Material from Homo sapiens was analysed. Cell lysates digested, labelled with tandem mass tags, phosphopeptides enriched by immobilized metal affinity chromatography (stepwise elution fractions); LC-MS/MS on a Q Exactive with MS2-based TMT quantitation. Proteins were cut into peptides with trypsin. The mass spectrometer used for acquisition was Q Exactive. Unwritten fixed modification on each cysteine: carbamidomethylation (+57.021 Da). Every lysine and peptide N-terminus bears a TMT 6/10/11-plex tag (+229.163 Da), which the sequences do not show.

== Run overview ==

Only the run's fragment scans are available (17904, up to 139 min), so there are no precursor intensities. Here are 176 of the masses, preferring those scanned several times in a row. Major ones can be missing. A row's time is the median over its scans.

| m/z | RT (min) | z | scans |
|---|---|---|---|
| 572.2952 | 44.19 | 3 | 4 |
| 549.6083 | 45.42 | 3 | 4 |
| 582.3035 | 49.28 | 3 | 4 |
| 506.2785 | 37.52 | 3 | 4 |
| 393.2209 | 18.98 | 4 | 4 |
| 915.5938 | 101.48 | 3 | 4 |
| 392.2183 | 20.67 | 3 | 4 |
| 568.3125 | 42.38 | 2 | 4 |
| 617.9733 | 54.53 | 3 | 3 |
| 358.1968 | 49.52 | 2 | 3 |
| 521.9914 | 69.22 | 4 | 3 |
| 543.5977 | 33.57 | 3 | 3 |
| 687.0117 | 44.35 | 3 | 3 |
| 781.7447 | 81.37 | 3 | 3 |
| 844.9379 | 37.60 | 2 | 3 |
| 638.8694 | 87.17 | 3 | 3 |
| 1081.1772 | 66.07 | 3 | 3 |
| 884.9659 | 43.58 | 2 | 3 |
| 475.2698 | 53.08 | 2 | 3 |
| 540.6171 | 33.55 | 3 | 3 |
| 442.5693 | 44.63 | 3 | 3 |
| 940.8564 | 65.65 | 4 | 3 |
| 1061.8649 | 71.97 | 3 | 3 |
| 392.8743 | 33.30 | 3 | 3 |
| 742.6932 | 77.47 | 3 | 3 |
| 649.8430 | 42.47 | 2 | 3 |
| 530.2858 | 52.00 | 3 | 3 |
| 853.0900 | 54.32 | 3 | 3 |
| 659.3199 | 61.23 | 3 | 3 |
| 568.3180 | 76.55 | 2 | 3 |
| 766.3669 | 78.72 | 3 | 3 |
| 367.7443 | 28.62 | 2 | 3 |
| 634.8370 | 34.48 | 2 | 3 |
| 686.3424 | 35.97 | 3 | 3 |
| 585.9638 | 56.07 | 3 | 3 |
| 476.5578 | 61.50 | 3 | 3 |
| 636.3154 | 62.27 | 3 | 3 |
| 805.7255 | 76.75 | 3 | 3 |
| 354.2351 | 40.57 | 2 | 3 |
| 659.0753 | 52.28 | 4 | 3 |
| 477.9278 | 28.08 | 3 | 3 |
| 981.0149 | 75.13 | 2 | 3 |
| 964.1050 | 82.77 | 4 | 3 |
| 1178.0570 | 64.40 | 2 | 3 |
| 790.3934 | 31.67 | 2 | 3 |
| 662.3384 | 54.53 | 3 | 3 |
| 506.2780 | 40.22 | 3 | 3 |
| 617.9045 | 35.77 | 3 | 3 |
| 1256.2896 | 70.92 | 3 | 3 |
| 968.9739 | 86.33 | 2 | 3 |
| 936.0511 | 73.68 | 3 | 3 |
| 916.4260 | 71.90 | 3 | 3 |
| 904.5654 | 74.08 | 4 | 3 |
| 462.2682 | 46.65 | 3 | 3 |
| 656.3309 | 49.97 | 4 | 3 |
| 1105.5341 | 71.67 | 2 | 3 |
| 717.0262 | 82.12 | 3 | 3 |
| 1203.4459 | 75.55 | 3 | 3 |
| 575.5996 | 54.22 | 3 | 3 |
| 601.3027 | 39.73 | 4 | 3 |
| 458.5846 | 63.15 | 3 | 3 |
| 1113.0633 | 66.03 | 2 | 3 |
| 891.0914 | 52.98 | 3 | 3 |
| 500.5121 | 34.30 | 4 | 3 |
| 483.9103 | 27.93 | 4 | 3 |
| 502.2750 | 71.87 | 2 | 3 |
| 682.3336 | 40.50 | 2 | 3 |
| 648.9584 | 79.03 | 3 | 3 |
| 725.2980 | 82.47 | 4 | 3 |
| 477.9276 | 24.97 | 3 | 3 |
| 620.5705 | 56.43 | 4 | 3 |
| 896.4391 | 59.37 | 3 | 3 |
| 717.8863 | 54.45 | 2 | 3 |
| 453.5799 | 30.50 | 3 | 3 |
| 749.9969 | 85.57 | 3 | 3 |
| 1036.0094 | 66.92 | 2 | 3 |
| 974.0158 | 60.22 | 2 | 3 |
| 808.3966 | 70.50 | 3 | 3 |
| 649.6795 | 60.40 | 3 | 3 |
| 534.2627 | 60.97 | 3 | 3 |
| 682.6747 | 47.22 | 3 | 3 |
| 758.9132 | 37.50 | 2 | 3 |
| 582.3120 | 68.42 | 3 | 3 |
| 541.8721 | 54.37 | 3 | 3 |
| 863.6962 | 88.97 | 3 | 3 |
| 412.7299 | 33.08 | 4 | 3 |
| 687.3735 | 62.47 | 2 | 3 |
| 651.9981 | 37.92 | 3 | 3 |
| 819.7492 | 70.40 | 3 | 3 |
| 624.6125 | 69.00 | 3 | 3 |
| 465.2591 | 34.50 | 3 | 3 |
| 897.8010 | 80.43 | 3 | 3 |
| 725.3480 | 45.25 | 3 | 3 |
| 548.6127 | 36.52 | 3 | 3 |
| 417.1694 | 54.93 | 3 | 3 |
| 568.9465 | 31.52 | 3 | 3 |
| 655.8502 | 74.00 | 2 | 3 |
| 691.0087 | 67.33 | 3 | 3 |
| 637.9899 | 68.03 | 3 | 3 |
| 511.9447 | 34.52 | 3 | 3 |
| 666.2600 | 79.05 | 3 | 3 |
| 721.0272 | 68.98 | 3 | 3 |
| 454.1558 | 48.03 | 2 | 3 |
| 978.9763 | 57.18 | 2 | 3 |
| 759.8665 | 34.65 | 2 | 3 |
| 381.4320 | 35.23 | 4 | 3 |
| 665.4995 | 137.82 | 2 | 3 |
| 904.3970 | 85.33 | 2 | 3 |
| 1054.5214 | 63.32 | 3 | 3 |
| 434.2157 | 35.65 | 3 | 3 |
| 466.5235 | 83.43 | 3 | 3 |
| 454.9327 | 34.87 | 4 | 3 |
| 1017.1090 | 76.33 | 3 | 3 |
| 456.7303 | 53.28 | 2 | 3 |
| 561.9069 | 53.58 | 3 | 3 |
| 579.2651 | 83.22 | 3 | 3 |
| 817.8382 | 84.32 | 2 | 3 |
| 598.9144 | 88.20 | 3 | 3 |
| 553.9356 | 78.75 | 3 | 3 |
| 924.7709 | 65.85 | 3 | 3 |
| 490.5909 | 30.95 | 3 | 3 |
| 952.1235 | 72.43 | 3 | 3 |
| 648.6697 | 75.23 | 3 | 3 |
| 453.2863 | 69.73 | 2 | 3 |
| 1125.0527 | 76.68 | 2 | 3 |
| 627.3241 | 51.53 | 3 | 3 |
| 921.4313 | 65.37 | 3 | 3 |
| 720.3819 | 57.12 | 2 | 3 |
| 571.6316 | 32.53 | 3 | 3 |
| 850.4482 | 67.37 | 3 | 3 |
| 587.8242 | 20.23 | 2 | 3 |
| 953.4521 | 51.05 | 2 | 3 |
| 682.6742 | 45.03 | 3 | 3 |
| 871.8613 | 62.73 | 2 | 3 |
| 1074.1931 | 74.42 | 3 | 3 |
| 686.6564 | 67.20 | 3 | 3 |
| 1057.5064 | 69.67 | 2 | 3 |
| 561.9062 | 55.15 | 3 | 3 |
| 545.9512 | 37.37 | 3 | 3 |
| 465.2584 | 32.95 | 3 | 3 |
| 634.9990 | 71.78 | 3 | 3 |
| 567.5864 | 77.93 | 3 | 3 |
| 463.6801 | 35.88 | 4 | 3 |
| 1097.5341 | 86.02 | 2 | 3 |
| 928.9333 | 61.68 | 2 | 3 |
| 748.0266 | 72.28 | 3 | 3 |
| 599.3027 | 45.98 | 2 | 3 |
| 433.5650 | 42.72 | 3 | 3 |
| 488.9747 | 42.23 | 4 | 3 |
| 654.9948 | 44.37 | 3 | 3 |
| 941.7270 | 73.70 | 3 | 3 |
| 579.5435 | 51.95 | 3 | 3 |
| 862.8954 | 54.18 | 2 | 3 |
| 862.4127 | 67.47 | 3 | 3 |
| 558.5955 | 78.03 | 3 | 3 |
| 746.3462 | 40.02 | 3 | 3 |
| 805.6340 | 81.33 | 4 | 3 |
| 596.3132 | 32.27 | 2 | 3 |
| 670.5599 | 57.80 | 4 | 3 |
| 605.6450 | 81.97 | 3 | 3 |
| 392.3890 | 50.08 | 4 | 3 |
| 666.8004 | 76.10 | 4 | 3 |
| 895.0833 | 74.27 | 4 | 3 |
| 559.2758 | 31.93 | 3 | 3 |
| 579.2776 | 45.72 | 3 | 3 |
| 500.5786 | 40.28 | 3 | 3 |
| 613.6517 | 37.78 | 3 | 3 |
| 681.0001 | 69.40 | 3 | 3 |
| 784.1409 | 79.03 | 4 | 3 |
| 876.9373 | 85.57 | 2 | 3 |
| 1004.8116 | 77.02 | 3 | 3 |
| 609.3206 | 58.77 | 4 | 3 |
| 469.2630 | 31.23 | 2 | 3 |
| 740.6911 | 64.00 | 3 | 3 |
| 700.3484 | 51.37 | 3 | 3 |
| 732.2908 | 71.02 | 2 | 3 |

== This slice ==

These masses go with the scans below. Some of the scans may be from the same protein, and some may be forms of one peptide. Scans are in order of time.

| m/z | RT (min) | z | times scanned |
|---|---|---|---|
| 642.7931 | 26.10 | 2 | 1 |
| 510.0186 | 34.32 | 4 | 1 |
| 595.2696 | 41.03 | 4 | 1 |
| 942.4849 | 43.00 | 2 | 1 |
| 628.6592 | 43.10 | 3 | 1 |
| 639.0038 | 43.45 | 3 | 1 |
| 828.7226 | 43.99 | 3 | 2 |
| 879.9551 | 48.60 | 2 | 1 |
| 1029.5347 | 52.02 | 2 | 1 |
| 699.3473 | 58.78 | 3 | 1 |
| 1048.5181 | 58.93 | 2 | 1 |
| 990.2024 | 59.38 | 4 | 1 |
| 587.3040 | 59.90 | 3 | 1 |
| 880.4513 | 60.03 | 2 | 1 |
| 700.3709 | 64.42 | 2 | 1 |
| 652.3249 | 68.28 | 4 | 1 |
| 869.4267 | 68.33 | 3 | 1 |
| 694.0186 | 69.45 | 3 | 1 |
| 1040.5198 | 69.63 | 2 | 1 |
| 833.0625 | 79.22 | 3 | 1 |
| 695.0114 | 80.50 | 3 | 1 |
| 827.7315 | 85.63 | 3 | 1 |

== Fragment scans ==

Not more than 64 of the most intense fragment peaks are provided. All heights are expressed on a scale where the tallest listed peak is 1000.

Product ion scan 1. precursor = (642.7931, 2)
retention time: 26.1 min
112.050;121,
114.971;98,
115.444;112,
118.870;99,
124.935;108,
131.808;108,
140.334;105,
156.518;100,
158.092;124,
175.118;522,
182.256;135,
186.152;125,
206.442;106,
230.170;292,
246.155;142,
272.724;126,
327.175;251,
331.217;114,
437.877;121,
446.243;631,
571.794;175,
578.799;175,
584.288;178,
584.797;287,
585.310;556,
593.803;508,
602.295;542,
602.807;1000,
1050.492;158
Potential peptides: {"TDSS(+79.97)PNQAR": 0.90, "TDS(+79.97)SPNQAR": 0.05}
The doubt is over which residue is modified.
Protein: Polypyrimidine tract-binding protein 1 (PTBP1, P26599)
Peaks accounted for, taking the likeliest candidate: 175.118 = y1 +R; 246.155 = y2 +A; 585.310 = y5 +PNQ; 331.217 = b1 +T; 446.243 = b2 +D; 158.092 = y1-NH3; 602.295 = b4-H3PO4; 593.803 = parent-H3PO4(2+); 230.170 = whole tag

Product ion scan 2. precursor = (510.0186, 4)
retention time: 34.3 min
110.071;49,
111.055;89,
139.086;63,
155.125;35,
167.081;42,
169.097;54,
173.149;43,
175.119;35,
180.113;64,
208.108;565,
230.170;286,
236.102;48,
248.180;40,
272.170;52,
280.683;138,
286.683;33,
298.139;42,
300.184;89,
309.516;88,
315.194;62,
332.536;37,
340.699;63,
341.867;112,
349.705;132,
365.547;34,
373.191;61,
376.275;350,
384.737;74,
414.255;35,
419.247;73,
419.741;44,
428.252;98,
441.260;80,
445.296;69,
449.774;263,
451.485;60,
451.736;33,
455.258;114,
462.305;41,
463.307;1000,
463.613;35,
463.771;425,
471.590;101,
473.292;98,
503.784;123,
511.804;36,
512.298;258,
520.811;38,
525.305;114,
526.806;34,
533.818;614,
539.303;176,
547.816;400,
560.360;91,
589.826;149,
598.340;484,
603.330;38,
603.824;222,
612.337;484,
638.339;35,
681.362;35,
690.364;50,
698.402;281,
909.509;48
Potential peptides: {"RRPESAPAESS(+79.97)PSK": 0.90, "RRPESAPAES(+79.97)SPSK": 0.05}
The doubt is over which residue is modified.
Protein: Son of sevenless homolog 1 (SOS1, Q07889)
Peaks accounted for, taking the likeliest candidate: 376.275 = y1 +K; 463.307 = y2 +S; 560.360 = y3 +P; 280.683 = y3(2+); 384.737 = b4(2+); 428.252 = b5(2+) +S; 463.771 = b6(2+) +A; 309.516 = b6(3+); 512.298 = b7(2+) +P; 341.867 = b7(3+); 547.816 = b8(2+) +A; 365.547 = b8(3+); 612.337 = b9(2+) +E; 445.296 = y2-H2O; 272.170 = y3-NH3(2+); 315.194 = y4-H3PO4(2+); 419.247 = b5-H2O(2+); 419.741 = b5-NH3(2+); 909.509 = b6-NH3; 455.258 = b6-NH3(2+); 503.784 = b7-NH3(2+); 539.303 = b8-NH3(2+); 603.330 = b9-H2O(2+); 603.824 = b9-NH3(2+); 690.364 = b11-H3PO4(2+); 169.097 = internal-AP; 298.139 = internal-PAE; 230.170 = whole tag

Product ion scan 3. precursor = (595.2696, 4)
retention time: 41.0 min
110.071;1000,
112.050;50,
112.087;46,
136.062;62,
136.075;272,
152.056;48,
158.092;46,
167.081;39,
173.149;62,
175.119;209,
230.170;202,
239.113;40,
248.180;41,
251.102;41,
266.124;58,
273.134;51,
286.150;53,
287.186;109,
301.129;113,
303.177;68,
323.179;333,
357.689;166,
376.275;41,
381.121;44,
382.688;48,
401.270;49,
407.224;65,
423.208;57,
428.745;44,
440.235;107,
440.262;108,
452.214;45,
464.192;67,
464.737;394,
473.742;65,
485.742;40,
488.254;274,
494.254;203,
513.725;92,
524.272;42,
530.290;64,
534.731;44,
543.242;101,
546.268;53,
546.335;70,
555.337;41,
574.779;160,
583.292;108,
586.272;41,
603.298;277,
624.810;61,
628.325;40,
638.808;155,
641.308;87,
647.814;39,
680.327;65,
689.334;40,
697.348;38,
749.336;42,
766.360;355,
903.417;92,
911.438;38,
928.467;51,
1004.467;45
Potential peptides: {"GRSDS(+79.97)VDYGQTHYYHQR": 0.98}
Protein: Protein Smaug homolog 1 (SAMD4A, Q9UPU9)
Peaks accounted for: 175.119 = y1 +R; 303.177 = y2 +Q; 440.235 = y3 +H; 603.298 = y4 +Y; 766.360 = y5 +Y; 903.417 = y6 +H; 452.214 = y6(2+); 1004.467 = y7 +T; 323.179 = b4(2+); 513.725 = b7(2+) +S(+79.97)VD; 158.092 = y1-NH3; 286.150 = y2-NH3; 423.208 = y3-NH3; 586.272 = y4-NH3; 749.336 = y5-NH3; 628.325 = b4-NH3; 357.689 = b5-H3PO4(2+); 407.224 = b6-H3PO4(2+); 928.467 = b7-H3PO4; 464.737 = b7-H3PO4(2+); 546.268 = b8-H3PO4(2+); 574.779 = b9-H3PO4(2+); 638.808 = b10-H3PO4(2+); 689.334 = b11-H3PO4(2+); 239.113 = internal-TH; 266.124 = internal-HQ; 273.134 = internal-HY-CO; 301.129 = internal-HY; 464.192 = internal-HYY; 110.071 = immonium H; 112.087 = immonium R-NH3; 136.075 = immonium Y; 230.170 = whole tag

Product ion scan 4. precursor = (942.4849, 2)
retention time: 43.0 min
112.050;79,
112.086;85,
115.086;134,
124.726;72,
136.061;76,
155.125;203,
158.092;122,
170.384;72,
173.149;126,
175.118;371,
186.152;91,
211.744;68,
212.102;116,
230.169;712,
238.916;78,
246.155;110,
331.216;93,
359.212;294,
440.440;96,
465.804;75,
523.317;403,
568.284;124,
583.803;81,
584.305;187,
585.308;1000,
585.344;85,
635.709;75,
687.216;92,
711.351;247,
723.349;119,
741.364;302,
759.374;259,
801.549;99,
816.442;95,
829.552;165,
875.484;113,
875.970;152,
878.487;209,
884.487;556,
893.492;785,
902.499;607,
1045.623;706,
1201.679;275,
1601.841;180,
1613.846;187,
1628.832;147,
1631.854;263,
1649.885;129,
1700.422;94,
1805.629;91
Against scan 1, this peptide measures about 599.38 Da heavier. Recurring here: scan 1's y1, y2 and y5. Moved by the same mass: that scan's b2 to 1045.623 (b5 here).
Potential peptides: {"ELKTDSS(+79.97)PNQAR": 0.98}
Protein: Polypyrimidine tract-binding protein 1 (PTBP1, P26599)
Peaks accounted for: 175.118 = y1 +R; 246.155 = y2 +A; 585.308 = y5 +PNQ; 359.212 = b1 +E; 829.552 = b3 +LK; 1045.623 = b5 +TD; 158.092 = y1-NH3; 568.284 = y5-NH3; 741.364 = y7-H3PO4; 1201.679 = b7-H3PO4; 331.216 = a1; 801.549 = a3; 893.492 = parent-H3PO4(2+); 212.102 = internal-PN; 112.086 = immonium R-NH3; 230.169 = whole tag

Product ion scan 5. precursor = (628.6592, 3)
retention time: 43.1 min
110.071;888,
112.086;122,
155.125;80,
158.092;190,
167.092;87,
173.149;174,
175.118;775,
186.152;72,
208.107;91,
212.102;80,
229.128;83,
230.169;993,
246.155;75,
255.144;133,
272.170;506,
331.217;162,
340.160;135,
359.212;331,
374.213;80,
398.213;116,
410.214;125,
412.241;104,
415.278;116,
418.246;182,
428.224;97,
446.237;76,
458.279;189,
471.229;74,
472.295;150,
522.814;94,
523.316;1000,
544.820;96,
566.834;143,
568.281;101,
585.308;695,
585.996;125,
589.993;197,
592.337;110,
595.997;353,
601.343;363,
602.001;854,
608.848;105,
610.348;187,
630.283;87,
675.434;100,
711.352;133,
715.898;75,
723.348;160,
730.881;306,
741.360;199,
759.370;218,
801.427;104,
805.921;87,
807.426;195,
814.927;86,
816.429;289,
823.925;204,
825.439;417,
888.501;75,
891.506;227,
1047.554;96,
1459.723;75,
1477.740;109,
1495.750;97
Same neutral mass as scan 4, in a different charge state and at about the same time. Shared peaks include that scan's b1, y1, y2 and y5.
Potential peptides: {"ELKTDSS(+79.97)PNQAR": 0.95}
Protein: Polypyrimidine tract-binding protein 1 (PTBP1, P26599)
Peaks accounted for: 175.118 = y1 +R; 246.155 = y2 +A; 374.213 = y3 +Q; 585.308 = y5 +PN; 359.212 = b1 +E; 472.295 = b2 +L; 415.278 = b3(2+) +K; 523.316 = b5(2+) +TD; 566.834 = b6(2+) +S; 158.092 = y1-NH3; 229.128 = y2-NH3; 471.229 = y4-NH3; 568.281 = y5-NH3; 741.360 = y7-H3PO4; 601.343 = b7-H3PO4(2+); 331.217 = a1; 595.997 = parent-H3PO4(3+); 340.160 = internal-PNQ; 112.086 = immonium R-NH3; 230.169 = whole tag

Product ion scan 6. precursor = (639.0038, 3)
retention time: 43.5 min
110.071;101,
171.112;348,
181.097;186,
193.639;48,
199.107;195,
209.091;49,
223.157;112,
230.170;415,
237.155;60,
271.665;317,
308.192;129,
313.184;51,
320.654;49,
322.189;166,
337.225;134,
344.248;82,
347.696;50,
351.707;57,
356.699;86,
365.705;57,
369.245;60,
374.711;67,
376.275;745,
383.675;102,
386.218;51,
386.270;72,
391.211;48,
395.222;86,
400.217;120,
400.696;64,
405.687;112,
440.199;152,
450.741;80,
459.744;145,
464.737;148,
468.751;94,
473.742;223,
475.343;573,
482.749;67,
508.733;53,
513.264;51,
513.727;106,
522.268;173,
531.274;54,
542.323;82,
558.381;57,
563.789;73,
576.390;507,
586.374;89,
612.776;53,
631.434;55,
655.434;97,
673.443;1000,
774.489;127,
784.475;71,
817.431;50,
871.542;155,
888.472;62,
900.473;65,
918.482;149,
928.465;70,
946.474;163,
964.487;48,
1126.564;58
Potential peptides: {"RSS(+79.97)TSSEPTPTVK": 0.90, "RS(+79.97)STSSEPTPTVK": 0.10}
The doubt is over which residue is modified.
Protein: Cytospin-A (SPECC1L, Q69YQ0)
Peaks accounted for, taking the likeliest candidate: 376.275 = y1 +K; 475.343 = y2 +V; 576.390 = y3 +T; 673.443 = y4 +P; 337.225 = y4(2+); 774.489 = y5 +T; 871.542 = y6 +P; 386.270 = b1 +R; 193.639 = b1(2+); 237.155 = b2(2+) +S; 320.654 = b3(2+) +S(+79.97); 558.381 = y3-H2O; 655.434 = y4-H2O; 542.323 = b3-H3PO4; 271.665 = b3-H3PO4(2+); 322.189 = b4-H3PO4(2+); 365.705 = b5-H3PO4(2+); 405.687 = b5-H2O(2+); 817.431 = b6-H3PO4; 946.474 = b7-H3PO4; 473.742 = b7-H3PO4(2+); 513.727 = b7-H2O(2+); 522.268 = b8-H3PO4(2+); 612.776 = b9-H2O(2+); 171.112 = internal-PT-CO; 181.097 = internal-PT-H2O; 199.107 = internal-PT; 230.170 = whole tag

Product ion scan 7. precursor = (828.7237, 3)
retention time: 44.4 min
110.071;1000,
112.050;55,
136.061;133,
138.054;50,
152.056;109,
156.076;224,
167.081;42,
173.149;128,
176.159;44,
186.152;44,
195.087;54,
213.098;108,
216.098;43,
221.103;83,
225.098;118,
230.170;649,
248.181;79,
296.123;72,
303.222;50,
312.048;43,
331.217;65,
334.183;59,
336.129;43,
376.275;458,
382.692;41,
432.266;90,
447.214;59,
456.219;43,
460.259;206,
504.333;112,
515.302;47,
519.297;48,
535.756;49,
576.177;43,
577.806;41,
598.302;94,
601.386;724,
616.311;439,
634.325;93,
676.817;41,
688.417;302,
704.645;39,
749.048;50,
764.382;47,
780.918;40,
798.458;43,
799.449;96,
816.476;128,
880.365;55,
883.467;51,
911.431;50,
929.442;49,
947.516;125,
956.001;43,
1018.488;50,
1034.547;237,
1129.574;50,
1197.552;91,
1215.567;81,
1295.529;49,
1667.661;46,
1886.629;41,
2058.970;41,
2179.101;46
Potential peptides: {"TESSPSEAS(+79.97)QHSMQSPQK": 0.45, "TESS(+79.97)PSEASQHSMQSPQK": 0.25, "TESSPS(+79.97)EASQHSMQSPQK": 0.25}
The doubt is over which residue is modified.
Protein: Sex comb on midleg-like protein 2 (SCML2, Q9UQR0)
Peaks accounted for, taking the likeliest candidate: 376.275 = y1 +K; 504.333 = y2 +Q; 601.386 = y3 +P; 688.417 = y4 +S; 816.476 = y5 +Q; 947.516 = y6 +M; 1034.547 = y7 +S; 331.217 = b1 +T; 460.259 = b2 +E; 634.325 = b4 +SS; 1018.488 = b8; 798.458 = y5-H2O; 799.449 = y5-NH3; 616.311 = b4-H2O; 929.442 = b7-H2O; 1215.567 = b10-H3PO4; 1295.529 = b10-H2O; 676.817 = b11-H3PO4(2+); 303.222 = a1; 432.266 = a2; 519.297 = a3; 216.098 = internal-QS; 225.098 = internal-HS; 110.071 = immonium H; 230.170 = whole tag

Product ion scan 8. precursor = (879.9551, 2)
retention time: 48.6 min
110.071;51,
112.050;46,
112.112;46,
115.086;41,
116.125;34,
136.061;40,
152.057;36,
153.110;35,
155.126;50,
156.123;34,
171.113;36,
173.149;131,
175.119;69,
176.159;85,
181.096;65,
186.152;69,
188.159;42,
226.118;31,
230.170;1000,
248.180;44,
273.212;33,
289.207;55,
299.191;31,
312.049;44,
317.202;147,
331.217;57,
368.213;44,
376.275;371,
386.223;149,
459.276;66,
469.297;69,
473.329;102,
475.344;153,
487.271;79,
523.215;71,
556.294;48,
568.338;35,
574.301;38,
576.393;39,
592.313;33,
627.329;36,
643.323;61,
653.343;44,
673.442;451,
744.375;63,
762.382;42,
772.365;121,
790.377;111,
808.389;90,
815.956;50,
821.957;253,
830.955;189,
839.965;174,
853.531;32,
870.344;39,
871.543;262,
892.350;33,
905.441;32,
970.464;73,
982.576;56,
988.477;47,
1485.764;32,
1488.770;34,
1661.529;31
Potential peptides: {"SSTSS(+79.97)EPTPTVK": 0.50, "SS(+79.97)TSSEPTPTVK": 0.15, "SSTSSEPT(+79.97)PTVK": 0.15, "SST(+79.97)SSEPTPTVK": 0.05}
The doubt is over which residue is modified.
Protein: Cytospin-A (SPECC1L, Q69YQ0)
Peaks accounted for, taking the likeliest candidate: 376.275 = y1 +K; 475.344 = y2 +V; 576.393 = y3 +T; 673.442 = y4 +P; 871.543 = y6 +PT; 317.202 = b1 +S; 592.313 = b4 +STS; 853.531 = y6-H2O; 982.576 = y7-H2O; 386.223 = b2-H2O; 487.271 = b3-H2O; 574.301 = b4-H2O; 790.377 = b6-H3PO4; 870.344 = b6-H2O; 988.477 = b8-H3PO4; 289.207 = a1; 830.955 = parent-H3PO4(2+); 230.170 = whole tag

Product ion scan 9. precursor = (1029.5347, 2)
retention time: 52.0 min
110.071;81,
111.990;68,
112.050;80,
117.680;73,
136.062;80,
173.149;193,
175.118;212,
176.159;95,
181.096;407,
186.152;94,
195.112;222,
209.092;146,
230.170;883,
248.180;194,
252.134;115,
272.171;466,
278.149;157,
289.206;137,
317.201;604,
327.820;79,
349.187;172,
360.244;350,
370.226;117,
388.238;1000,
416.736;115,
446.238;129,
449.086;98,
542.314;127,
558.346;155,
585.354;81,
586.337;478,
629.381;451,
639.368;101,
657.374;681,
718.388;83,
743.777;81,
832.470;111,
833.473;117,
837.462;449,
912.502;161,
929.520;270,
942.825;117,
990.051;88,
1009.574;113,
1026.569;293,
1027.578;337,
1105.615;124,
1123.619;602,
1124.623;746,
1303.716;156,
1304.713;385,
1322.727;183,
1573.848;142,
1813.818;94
Potential peptides: {"SAPTAPT(+79.97)PPPPPPPATPR": 0.99}
Protein: Zinc finger MYM-type protein 3 (ZMYM3, Q14202)
Peaks accounted for: 175.118 = y1 +R; 272.171 = y2 +P; 832.470 = y8; 929.520 = y9 +P; 1026.569 = y10 +P; 1123.619 = y11 +P; 317.201 = b1 +S; 388.238 = b2 +A; 586.337 = b4 +PT; 657.374 = b5 +A; 718.388 = y7-NH3; 1105.615 = y11-H2O; 1303.716 = y13-H3PO4; 370.226 = b2-H2O; 639.368 = b5-H2O; 837.462 = b7-H3PO4; 1322.727 = b12-H3PO4; 289.206 = a1; 360.244 = a2; 558.346 = a4; 629.381 = a5; 195.112 = internal-PP; 230.170 = whole tag; 833.473 = y8 13C; 1027.578 = y10 13C; 1124.623 = y11 13C

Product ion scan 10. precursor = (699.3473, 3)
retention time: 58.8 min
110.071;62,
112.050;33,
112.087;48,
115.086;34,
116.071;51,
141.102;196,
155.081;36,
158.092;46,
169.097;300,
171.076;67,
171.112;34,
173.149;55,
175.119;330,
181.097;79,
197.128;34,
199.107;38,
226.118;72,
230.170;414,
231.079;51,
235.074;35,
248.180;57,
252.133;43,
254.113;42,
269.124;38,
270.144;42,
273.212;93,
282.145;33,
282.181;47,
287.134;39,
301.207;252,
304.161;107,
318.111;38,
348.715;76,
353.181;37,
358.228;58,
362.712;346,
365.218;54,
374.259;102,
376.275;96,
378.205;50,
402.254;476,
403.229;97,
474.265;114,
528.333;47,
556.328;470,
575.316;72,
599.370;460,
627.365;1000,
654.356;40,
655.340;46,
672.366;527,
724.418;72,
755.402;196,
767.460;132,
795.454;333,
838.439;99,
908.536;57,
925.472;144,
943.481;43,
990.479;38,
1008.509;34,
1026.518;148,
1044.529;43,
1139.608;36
Potential peptides: {"ATPGAPALTSM(+15.99)T(+79.97)PTAVER": 0.95}
Protein: Protein HIRA (HIRA, P54198)
Peaks accounted for: 175.119 = y1 +R; 304.161 = y2 +E; 403.229 = y3 +V; 474.265 = y4 +A; 575.316 = y5 +T; 672.366 = y6 +P; 301.207 = b1 +A; 402.254 = b2 +T; 556.328 = b4 +PG; 627.365 = b5 +A; 724.418 = b6 +P; 795.454 = b7 +A; 908.536 = b8 +L; 158.092 = y1-NH3; 287.134 = y2-NH3; 654.356 = y6-H2O; 655.340 = y6-NH3; 755.402 = y7-H3PO4; 378.205 = y7-H3PO4(2+); 273.212 = a1; 374.259 = a2; 528.333 = a4; 599.370 = a5; 767.460 = a7; 141.102 = internal-AP-CO; 155.081 = internal-PG; 169.097 = internal-AP; 171.112 = internal-AV; 181.097 = internal-TP-H2O; 199.107 = internal-TP; 226.118 = internal-PGA; 235.074 = internal-SM(+15.99); 252.133 = internal-PTA-H2O; 270.144 = internal-PTA; 282.181 = internal-PAL; 112.087 = immonium R-NH3; 230.170 = whole tag

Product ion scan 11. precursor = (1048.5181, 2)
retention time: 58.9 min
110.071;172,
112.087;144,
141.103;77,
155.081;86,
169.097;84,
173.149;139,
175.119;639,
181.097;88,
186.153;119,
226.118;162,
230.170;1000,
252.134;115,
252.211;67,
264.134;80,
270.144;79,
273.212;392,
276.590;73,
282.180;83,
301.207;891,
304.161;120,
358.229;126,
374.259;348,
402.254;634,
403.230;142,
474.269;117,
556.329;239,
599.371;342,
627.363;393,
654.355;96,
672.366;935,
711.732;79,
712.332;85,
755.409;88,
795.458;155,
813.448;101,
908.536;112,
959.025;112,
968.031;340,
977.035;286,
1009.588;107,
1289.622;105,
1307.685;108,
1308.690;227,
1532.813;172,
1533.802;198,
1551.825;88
The same neutral mass as scan 10, in a different charge state and at about the same time. Recurring here: that scan's b5, b7, b8, y1, y2, y3, y4 and y6.
Potential peptides: {"ATPGAPALTSM(+15.99)T(+79.97)PTAVER": 0.90, "ATPGAPALTS(+79.97)M(+15.99)TPTAVER": 0.05}
The doubt is over which residue is modified.
Protein: Protein HIRA (HIRA, P54198)
Peaks accounted for, taking the likeliest candidate: 175.119 = y1 +R; 304.161 = y2 +E; 403.230 = y3 +V; 474.269 = y4 +A; 672.366 = y6 +PT; 301.207 = b1 +A; 402.254 = b2 +T; 556.329 = b4 +PG; 627.363 = b5 +A; 795.458 = b7 +PA; 908.536 = b8 +L; 1009.588 = b9 +T; 654.355 = y6-H2O; 755.409 = y7-H3PO4; 273.212 = a1; 374.259 = a2; 599.371 = a5; 141.103 = internal-AP-CO; 155.081 = internal-PG; 169.097 = internal-AP; 226.118 = internal-PGA; 252.134 = internal-PTA-H2O; 270.144 = internal-PTA; 282.180 = internal-PAL; 112.087 = immonium R-NH3; 230.170 = whole tag

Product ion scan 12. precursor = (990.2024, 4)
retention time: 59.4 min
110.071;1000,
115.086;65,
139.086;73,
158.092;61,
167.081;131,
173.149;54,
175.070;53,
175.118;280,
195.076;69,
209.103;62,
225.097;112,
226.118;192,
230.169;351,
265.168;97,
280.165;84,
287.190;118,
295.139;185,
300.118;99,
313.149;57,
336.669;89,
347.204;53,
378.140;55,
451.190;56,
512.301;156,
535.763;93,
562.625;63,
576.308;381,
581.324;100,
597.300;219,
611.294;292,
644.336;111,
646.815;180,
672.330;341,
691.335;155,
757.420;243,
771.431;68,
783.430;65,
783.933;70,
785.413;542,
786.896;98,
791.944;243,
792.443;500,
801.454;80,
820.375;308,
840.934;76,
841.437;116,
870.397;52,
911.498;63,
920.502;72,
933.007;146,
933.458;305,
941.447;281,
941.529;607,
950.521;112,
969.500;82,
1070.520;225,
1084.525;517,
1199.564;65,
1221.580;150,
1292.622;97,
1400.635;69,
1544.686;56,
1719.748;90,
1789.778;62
Potential peptides: {"GPQCLPSDHAPLS(+79.97)PQSSVASSGSGGSEHLEDQTTAR as its M+1 isotope": 0.65, "GPQCLPSDHAPLSPQS(+79.97)SVASSGSGGSEHLEDQTTAR as its M+1 isotope": 0.10, "GPQCLPSDHAPLSPQSS(+79.97)VASSGSGGSEHLEDQTTAR as its M+1 isotope": 0.10}
The doubt is over which residue is modified.
Protein: Protein Smaug homolog 1 (SAMD4A, Q9UPU9)
Peaks accounted for, taking the likeliest candidate: 175.118 = y1 +R; 347.204 = y3 +TA; 576.308 = y5 +QT; 691.335 = y6 +D; 820.375 = y7 +E; 933.458 = y8 +L; 1070.520 = y9 +H; 535.763 = y9(2+); 1199.564 = y10 +E; 1400.635 = y13 +GGS; 1544.686 = y15 +GS; 1789.778 = y18 +ASS; 287.190 = b1 +G; 512.301 = b3 +PQ; 672.330 = b4 +C; 785.413 = b5 +L; 969.500 = b7 +PS; 1084.525 = b8 +D; 1221.580 = b9 +H; 611.294 = b9(2+); 1292.622 = b10 +A; 646.815 = b10(2+); 158.092 = y1-NH3; 644.336 = a4; 757.420 = a5; 175.070 = internal-SS; 209.103 = internal-HA; 226.118 = internal-PQ; 295.139 = internal-PQS-H2O; 300.118 = internal-PSD; 313.149 = internal-PQS; 378.140 = internal-PLS(+79.97); 110.071 = immonium H; 230.169 = whole tag

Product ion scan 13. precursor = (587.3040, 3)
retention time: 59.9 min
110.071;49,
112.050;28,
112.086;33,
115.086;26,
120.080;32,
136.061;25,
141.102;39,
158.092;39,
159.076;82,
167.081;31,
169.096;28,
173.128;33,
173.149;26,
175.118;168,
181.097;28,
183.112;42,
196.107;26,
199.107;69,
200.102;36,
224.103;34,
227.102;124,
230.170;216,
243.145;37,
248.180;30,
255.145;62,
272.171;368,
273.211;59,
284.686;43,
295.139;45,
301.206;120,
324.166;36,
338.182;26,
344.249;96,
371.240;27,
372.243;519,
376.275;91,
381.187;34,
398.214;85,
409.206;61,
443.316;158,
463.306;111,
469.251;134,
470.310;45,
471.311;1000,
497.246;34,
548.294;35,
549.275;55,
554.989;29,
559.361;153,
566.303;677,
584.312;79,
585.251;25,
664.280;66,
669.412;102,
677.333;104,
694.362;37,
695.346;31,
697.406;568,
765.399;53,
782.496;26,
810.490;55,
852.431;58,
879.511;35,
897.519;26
Potential peptides: {"AAVPELSAQPAGS(+79.97)PR": 0.99}
Protein: Wilms tumor protein 1-interacting protein (WTIP, A6NIX2)
Peaks accounted for: 175.118 = y1 +R; 272.171 = y2 +P; 664.280 = y6; 301.206 = b1 +A; 372.243 = b2 +A; 471.311 = b3 +V; 697.406 = b5 +PE; 810.490 = b6 +L; 897.519 = b7 +S; 158.092 = y1-NH3; 255.145 = y2-NH3; 398.214 = y4-H3PO4; 469.251 = y5-H3PO4; 566.303 = y6-H3PO4; 694.362 = y7-H3PO4; 765.399 = y8-H3PO4; 852.431 = y9-H3PO4; 879.511 = b7-H2O; 273.211 = a1; 344.249 = a2; 443.316 = a3; 669.412 = a5; 782.496 = a6; 141.102 = internal-PA-CO; 159.076 = internal-SA; 169.096 = internal-PA; 199.107 = internal-PE-CO; 200.102 = internal-AQ; 227.102 = internal-PE; 112.086 = immonium R-NH3; 230.170 = whole tag

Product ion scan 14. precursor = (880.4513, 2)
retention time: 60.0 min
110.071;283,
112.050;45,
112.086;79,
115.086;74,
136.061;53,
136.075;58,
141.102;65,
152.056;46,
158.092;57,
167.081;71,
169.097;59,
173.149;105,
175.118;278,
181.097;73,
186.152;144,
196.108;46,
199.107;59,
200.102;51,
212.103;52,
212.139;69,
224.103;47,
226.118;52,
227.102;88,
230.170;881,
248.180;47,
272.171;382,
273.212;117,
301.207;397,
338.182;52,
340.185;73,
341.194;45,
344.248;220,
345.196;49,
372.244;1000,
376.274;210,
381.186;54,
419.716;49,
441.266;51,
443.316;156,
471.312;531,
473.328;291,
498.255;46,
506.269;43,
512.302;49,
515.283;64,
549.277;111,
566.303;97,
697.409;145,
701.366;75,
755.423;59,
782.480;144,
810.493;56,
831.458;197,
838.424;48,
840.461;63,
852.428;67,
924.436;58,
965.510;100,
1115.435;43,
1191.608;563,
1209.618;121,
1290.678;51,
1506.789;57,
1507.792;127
Same neutral mass as scan 13, in a different charge state and at about the same time. The peaks in common include that scan's b1, b2, b3, b5, b6, y1 and y2.
Potential peptides: {"AAVPELSAQPAGS(+79.97)PR": 0.98}
Protein: Wilms tumor protein 1-interacting protein (WTIP, A6NIX2)
Peaks accounted for: 175.118 = y1 +R; 272.171 = y2 +P; 301.207 = b1 +A; 372.244 = b2 +A; 471.312 = b3 +V; 697.409 = b5 +PE; 810.493 = b6 +L; 158.092 = y1-NH3; 341.194 = y3-H3PO4; 566.303 = y6-H3PO4; 852.428 = y9-H3PO4; 965.510 = y10-H3PO4; 1191.608 = y12-H3PO4; 1290.678 = y13-H3PO4; 273.212 = a1; 344.248 = a2; 443.316 = a3; 831.458 = parent-H3PO4(2+); 141.102 = internal-PA-CO; 169.097 = internal-PA; 199.107 = internal-PE-CO; 200.102 = internal-AQ; 226.118 = internal-QP; 227.102 = internal-PE; 340.185 = internal-PEL; 498.255 = internal-PELSA; 112.086 = immonium R-NH3; 230.170 = whole tag

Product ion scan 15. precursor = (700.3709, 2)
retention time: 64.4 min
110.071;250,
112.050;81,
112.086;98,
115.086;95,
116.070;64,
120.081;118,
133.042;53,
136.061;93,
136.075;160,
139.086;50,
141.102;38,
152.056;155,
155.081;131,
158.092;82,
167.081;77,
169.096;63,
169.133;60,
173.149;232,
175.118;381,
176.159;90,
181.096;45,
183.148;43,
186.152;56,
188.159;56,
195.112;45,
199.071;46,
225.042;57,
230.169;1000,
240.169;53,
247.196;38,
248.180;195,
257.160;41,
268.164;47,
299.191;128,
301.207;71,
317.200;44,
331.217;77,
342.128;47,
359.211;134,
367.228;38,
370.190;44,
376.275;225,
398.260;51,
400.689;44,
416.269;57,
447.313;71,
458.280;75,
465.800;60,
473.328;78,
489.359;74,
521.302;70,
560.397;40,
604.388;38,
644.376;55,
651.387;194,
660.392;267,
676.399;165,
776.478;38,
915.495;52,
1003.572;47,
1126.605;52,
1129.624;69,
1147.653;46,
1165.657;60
Potential peptides: {"S(+79.97)VIDTSTIVR": 0.90}
Protein: Striatin (STRN, O43815)
Peaks accounted for: 175.118 = y1 +R; 676.399 = y6; 1003.572 = y9 +VID; 158.092 = y1-NH3; 257.160 = y2-NH3; 398.260 = b2-H3PO4; 915.495 = b7-H3PO4; 651.387 = parent-H3PO4(2+); 112.086 = immonium R-NH3; 230.169 = whole tag

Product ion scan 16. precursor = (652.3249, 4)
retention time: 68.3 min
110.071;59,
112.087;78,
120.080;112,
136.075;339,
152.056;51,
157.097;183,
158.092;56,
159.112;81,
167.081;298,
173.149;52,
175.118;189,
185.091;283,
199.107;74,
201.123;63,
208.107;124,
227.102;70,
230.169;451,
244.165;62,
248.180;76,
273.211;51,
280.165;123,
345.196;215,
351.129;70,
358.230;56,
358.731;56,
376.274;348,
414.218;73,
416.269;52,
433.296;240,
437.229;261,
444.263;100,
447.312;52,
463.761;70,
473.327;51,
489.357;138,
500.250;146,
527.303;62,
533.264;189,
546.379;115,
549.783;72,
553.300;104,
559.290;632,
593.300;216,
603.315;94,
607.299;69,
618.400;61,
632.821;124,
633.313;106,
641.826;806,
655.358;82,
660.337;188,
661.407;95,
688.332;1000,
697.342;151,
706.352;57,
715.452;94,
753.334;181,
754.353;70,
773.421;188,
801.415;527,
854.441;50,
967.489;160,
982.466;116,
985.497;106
Potential peptides: {"DVDELPSLQPSVGS(+79.97)PSRPSSSR": 0.98}
Protein: Striatin (STRN, O43815)
Peaks accounted for: 175.118 = y1 +R; 533.264 = y5; 437.229 = y8(2+) +PSR; 345.196 = b1 +D; 444.263 = b2 +V; 559.290 = b3 +D; 688.332 = b4 +E; 801.415 = b5 +L; 985.497 = b7 +PS; 158.092 = y1-NH3; 500.250 = y10-H3PO4(2+); 549.783 = y11-H3PO4(2+); 593.300 = y12-H3PO4(2+); 641.826 = y13-H3PO4(2+); 854.441 = y17-H3PO4(2+); 967.489 = b7-H2O; 416.269 = a2; 660.337 = a4; 773.421 = a5; 157.097 = internal-VG; 167.081 = internal-PS-H2O; 185.091 = internal-PS; 201.123 = internal-SL; 112.087 = immonium R-NH3; 230.169 = whole tag

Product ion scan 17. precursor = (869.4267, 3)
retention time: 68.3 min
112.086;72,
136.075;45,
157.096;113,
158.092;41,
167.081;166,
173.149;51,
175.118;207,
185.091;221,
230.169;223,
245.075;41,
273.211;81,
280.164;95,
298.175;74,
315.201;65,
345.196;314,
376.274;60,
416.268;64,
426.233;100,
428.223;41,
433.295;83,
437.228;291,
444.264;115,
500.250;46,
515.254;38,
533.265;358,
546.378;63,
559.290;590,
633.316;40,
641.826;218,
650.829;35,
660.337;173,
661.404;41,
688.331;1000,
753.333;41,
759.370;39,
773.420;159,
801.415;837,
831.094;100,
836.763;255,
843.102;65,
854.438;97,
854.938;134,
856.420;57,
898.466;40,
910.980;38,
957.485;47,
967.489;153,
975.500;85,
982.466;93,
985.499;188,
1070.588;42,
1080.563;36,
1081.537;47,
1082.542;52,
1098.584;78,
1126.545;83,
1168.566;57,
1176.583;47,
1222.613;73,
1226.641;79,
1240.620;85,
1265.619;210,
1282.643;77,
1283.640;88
The same neutral mass as scan 16, in a different charge state and at about the same time. Shared peaks include that scan's b2, b3, b4, b5, b7, y1, y5 and y8(2+).
Potential peptides: {"DVDELPSLQPSVGS(+79.97)PSRPSSSR": 0.95}
Protein: Striatin (STRN, O43815)
Peaks accounted for: 175.118 = y1 +R; 533.265 = y5; 437.228 = y8(2+) +PSR; 345.196 = b1 +D; 444.264 = b2 +V; 559.290 = b3 +D; 688.331 = b4 +E; 801.415 = b5 +L; 898.466 = b6 +P; 985.499 = b7 +S; 1098.584 = b8 +L; 1226.641 = b9 +Q; 158.092 = y1-NH3; 515.254 = y5-H2O; 759.370 = y7-NH3; 856.420 = y8-NH3; 428.223 = y8-H2O(2+); 500.250 = y10-H3PO4(2+); 1282.643 = y13-H3PO4; 641.826 = y13-H3PO4(2+); 854.438 = y17-H3PO4(2+); 910.980 = y18-H3PO4(2+); 975.500 = y19-H3PO4(2+); 1082.542 = y21-H3PO4(2+); 967.489 = b7-H2O; 1080.563 = b8-H2O; 416.268 = a2; 660.337 = a4; 773.420 = a5; 1070.588 = a8; 836.763 = parent-H3PO4(3+); 157.096 = internal-VG; 167.081 = internal-PS-H2O; 185.091 = internal-PS; 245.075 = internal-DE; 280.164 = internal-LPS-H2O; 298.175 = internal-LPS; 426.233 = internal-PSLQ; 112.086 = immonium R-NH3; 230.169 = whole tag; 854.938 = y17-H3PO4(2+) 13C; 1283.640 = y13-H3PO4 13C

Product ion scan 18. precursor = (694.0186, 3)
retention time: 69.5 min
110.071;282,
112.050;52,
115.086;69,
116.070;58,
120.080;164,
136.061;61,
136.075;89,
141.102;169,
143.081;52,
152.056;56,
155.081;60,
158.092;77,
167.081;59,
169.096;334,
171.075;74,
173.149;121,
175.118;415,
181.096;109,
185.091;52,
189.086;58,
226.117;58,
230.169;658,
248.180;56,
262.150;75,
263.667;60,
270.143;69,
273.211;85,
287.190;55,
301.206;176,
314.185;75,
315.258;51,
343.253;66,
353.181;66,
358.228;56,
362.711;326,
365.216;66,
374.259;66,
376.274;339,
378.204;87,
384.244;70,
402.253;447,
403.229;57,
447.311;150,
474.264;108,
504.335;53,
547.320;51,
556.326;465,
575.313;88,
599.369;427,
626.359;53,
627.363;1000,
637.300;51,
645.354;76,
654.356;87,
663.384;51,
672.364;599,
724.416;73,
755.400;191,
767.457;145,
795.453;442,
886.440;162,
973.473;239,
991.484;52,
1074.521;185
Relative to scan 10, this peptide measures about 15.99 Da lighter. The peaks in common include scan 10's b5, b6, b7, y1, y3, y4, y5 and y6.
Potential peptides: {"ATPGAPALTSMT(+79.97)PTAVER": 0.99}
Protein: Protein HIRA (HIRA, P54198)
Peaks accounted for: 175.118 = y1 +R; 403.229 = y3 +VE; 474.264 = y4 +A; 575.313 = y5 +T; 672.364 = y6 +P; 301.206 = b1 +A; 402.253 = b2 +T; 556.326 = b4 +PG; 627.363 = b5 +A; 724.416 = b6 +P; 795.453 = b7 +A; 158.092 = y1-NH3; 654.356 = y6-H2O; 755.400 = y7-H3PO4; 378.204 = y7-H3PO4(2+); 886.440 = y8-H3PO4; 973.473 = y9-H3PO4; 1074.521 = y10-H3PO4; 384.244 = b2-H2O; 273.211 = a1; 374.259 = a2; 599.369 = a5; 767.457 = a7; 141.102 = internal-AP-CO; 155.081 = internal-PG; 169.096 = internal-AP; 171.075 = internal-TS-H2O; 189.086 = internal-TS; 226.117 = internal-PGA; 270.143 = internal-PTA; 230.169 = whole tag

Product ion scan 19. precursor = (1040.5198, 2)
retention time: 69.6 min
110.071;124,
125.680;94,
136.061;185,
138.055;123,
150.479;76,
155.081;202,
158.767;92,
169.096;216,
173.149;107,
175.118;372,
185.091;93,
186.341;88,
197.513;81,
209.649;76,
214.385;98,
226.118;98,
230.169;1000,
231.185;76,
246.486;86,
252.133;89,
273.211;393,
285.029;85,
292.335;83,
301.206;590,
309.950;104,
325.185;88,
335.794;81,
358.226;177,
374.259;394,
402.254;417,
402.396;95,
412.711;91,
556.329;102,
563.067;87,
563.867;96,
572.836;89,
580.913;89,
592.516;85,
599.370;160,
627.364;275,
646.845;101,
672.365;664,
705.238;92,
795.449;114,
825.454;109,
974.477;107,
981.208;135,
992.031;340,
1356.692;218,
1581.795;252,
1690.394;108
Potential peptides: {"ATPGAPALTSMT(+79.97)PTAVER": 0.40, "ATPGAPALT(+79.97)SMTPTAVER": 0.30, "ATPGAPALTS(+79.97)MTPTAVER": 0.20}
The doubt is over which residue is modified.
Protein: Protein HIRA (HIRA, P54198)
Peaks accounted for, taking the likeliest candidate: 175.118 = y1 +R; 672.365 = y6; 301.206 = b1 +A; 402.254 = b2 +T; 556.329 = b4 +PG; 627.364 = b5 +A; 795.449 = b7 +PA; 273.211 = a1; 374.259 = a2; 599.370 = a5; 226.118 = internal-PGA; 230.169 = whole tag

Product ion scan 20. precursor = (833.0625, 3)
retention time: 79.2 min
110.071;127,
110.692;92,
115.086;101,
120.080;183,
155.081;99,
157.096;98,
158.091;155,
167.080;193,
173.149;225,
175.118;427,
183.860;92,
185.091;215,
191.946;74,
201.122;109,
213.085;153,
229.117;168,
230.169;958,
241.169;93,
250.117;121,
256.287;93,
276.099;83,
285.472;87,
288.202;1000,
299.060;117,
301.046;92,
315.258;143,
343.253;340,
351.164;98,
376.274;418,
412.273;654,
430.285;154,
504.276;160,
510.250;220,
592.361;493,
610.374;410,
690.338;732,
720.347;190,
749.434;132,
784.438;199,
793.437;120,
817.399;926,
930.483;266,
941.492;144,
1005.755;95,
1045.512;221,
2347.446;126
Potential peptides: {"LS(+79.97)PTPSM(+15.99)QDGLDLPSETDLR": 0.95}
Protein: Cyclin-L1 (CCNL1, Q9UK58)
Peaks accounted for: 175.118 = y1 +R; 288.202 = y2 +L; 504.276 = y4 +TD; 720.347 = y6 +SE; 817.399 = y7 +P; 930.483 = y8 +L; 1045.512 = y9 +D; 343.253 = b1 +L; 510.250 = b2 +S(+79.97); 158.091 = y1-NH3; 412.273 = b2-H3PO4; 610.374 = b4-H3PO4; 690.338 = b4-H2O; 941.492 = b7-H3PO4; 315.258 = a1; 157.096 = internal-PS-CO; 167.080 = internal-PS-H2O; 185.091 = internal-PS; 201.122 = internal-LD-CO; 229.117 = internal-LD; 276.099 = internal-M(+15.99)Q; 230.169 = whole tag

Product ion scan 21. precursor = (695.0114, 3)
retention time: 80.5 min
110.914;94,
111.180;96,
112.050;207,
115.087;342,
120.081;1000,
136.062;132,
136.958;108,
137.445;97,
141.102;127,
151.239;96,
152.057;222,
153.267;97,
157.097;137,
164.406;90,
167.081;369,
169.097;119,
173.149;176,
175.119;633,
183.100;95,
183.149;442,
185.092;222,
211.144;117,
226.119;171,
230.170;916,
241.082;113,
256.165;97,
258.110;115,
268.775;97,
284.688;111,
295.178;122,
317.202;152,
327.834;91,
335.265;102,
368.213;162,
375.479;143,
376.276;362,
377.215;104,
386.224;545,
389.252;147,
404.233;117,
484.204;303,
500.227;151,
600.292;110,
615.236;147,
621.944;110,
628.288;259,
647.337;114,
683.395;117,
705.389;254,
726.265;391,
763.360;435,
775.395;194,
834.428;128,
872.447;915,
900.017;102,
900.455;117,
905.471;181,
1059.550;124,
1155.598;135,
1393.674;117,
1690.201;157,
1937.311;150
Potential peptides: {"SS(+79.97)PLSFPSVPQEETLR": 0.80, "SSPLS(+79.97)FPSVPQEETLR": 0.10}
The doubt is over which residue is modified.
Protein: Zinc finger protein 777 (ZNF777, Q9ULD5)
Peaks accounted for, taking the likeliest candidate: 175.119 = y1 +R; 389.252 = y3 +TL; 647.337 = y5 +EE; 775.395 = y6 +Q; 872.447 = y7 +P; 1155.598 = y10 +PSV; 317.202 = b1 +S; 484.204 = b2 +S(+79.97); 386.224 = b2-H3PO4; 683.395 = b5-H3PO4; 763.360 = b5-H2O; 120.081 = immonium F; 230.170 = whole tag

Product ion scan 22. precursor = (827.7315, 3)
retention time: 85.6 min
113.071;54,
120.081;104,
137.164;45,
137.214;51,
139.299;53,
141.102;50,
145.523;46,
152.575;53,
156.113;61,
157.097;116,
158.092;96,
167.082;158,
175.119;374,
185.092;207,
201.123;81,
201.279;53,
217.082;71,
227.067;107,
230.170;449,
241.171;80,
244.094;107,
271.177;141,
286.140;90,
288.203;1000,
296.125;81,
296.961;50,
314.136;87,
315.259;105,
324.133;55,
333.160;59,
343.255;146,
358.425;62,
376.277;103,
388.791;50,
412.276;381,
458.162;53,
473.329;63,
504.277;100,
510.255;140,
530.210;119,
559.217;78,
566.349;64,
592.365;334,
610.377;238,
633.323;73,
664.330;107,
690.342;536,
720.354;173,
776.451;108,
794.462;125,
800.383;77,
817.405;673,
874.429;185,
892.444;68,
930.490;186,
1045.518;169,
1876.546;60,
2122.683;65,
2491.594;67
Compared with scan 20, this peptide measures about 15.99 Da lighter. Shared peaks include that scan's b2, y1, y2, y4, y6, y7, y8 and y9.
Potential peptides: {"LS(+79.97)PTPSMQDGLDLPSETDLR": 0.99}
Protein: Cyclin-L1 (CCNL1, Q9UK58)
Peaks accounted for: 175.119 = y1 +R; 288.203 = y2 +L; 504.277 = y4 +TD; 633.323 = y5 +E; 720.354 = y6 +S; 817.405 = y7 +P; 930.490 = y8 +L; 1045.518 = y9 +D; 343.255 = b1 +L; 510.255 = b2 +S(+79.97); 892.444 = b6; 158.092 = y1-NH3; 271.177 = y2-NH3; 800.383 = y7-NH3; 412.276 = b2-H3PO4; 610.377 = b4-H3PO4; 690.342 = b4-H2O; 794.462 = b6-H3PO4; 874.429 = b6-H2O; 315.259 = a1; 157.097 = internal-PS-CO; 167.082 = internal-PS-H2O; 185.092 = internal-PS; 217.082 = internal-SE; 244.094 = internal-QD; 286.140 = internal-TPS; 296.125 = internal-PSE-H2O; 314.136 = internal-PSE; 530.210 = internal-PSETD; 559.217 = internal-PSMQD; 230.170 = whole tag

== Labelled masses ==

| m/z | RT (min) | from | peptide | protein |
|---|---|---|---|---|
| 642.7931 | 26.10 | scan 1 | TDSS(+79.97)PNQAR (site uncertain) | PTBP1 |
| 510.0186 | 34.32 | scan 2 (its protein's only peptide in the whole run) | RRPESAPAESS(+79.97)PSK (site uncertain) | SOS1 (rests on one peptide) |
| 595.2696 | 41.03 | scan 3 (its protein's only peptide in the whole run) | GRSDS(+79.97)VDYGQTHYYHQR | SAMD4A (rests on one peptide) |
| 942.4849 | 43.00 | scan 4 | ELKTDSS(+79.97)PNQAR | PTBP1 |
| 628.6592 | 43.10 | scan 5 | ELKTDSS(+79.97)PNQAR | PTBP1 |
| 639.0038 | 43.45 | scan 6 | RSS(+79.97)TSSEPTPTVK (site uncertain) | SPECC1L |
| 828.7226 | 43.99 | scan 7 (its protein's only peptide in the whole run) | TESSPSEAS(+79.97)QHSMQSPQK (site uncertain) | SCML2 (rests on one peptide) |
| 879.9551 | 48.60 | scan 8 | SSTSS(+79.97)EPTPTVK (site uncertain) | SPECC1L |
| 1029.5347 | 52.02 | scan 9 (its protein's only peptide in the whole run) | SAPTAPT(+79.97)PPPPPPPATPR | ZMYM3 (rests on one peptide) |
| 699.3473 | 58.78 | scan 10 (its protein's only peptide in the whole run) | ATPGAPALTSM(+15.99)T(+79.97)PTAVER | HIRA (rests on one peptide) |
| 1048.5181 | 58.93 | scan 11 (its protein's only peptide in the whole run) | ATPGAPALTSM(+15.99)T(+79.97)PTAVER (site uncertain) | HIRA (rests on one peptide) |
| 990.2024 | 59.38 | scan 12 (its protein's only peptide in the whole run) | GPQCLPSDHAPLS(+79.97)PQSSVASSGSGGSEHLEDQTTAR as its M+1 isotope (site uncertain) | SAMD4A (rests on one peptide) |
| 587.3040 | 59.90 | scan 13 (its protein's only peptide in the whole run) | AAVPELSAQPAGS(+79.97)PR | WTIP (rests on one peptide) |
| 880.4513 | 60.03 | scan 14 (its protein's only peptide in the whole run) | AAVPELSAQPAGS(+79.97)PR | WTIP (rests on one peptide) |
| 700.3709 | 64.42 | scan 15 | S(+79.97)VIDTSTIVR | STRN |
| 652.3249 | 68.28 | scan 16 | DVDELPSLQPSVGS(+79.97)PSRPSSSR | STRN |
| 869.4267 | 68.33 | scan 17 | DVDELPSLQPSVGS(+79.97)PSRPSSSR | STRN |
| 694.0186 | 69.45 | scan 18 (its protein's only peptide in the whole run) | ATPGAPALTSMT(+79.97)PTAVER | HIRA (rests on one peptide) |
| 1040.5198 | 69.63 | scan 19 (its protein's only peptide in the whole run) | ATPGAPALTSMT(+79.97)PTAVER (site uncertain) | HIRA (rests on one peptide) |
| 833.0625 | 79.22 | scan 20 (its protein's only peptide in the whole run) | LS(+79.97)PTPSM(+15.99)QDGLDLPSETDLR | CCNL1 (rests on one peptide) |
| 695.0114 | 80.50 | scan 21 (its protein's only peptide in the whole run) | SS(+79.97)PLSFPSVPQEETLR (site uncertain) | ZNF777 (rests on one peptide) |
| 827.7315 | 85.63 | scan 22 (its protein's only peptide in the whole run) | LS(+79.97)PTPSMQDGLDLPSETDLR | CCNL1 (rests on one peptide) |

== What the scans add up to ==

- Scans 1, 4 and 5: 2 peptides of Polypyrimidine tract-binding protein 1 (PTBP1, P26599). These scans cover residues 135-146 of its 557 residues.
- Scans 3 and 12: 2 peptides of Protein Smaug homolog 1 (SAMD4A, Q9UPU9). These scans cover residues 164-180 and 280-315 of its 718 residues.
- Scans 6 and 8: 2 peptides of Cytospin-A (SPECC1L, Q69YQ0). These scans cover residues 830-842 of its 1117 residues.
- Scans 15, 16 and 17: 2 peptides of Striatin (STRN, O43815). These scans cover residues 259-268 and 363-384 of its 780 residues.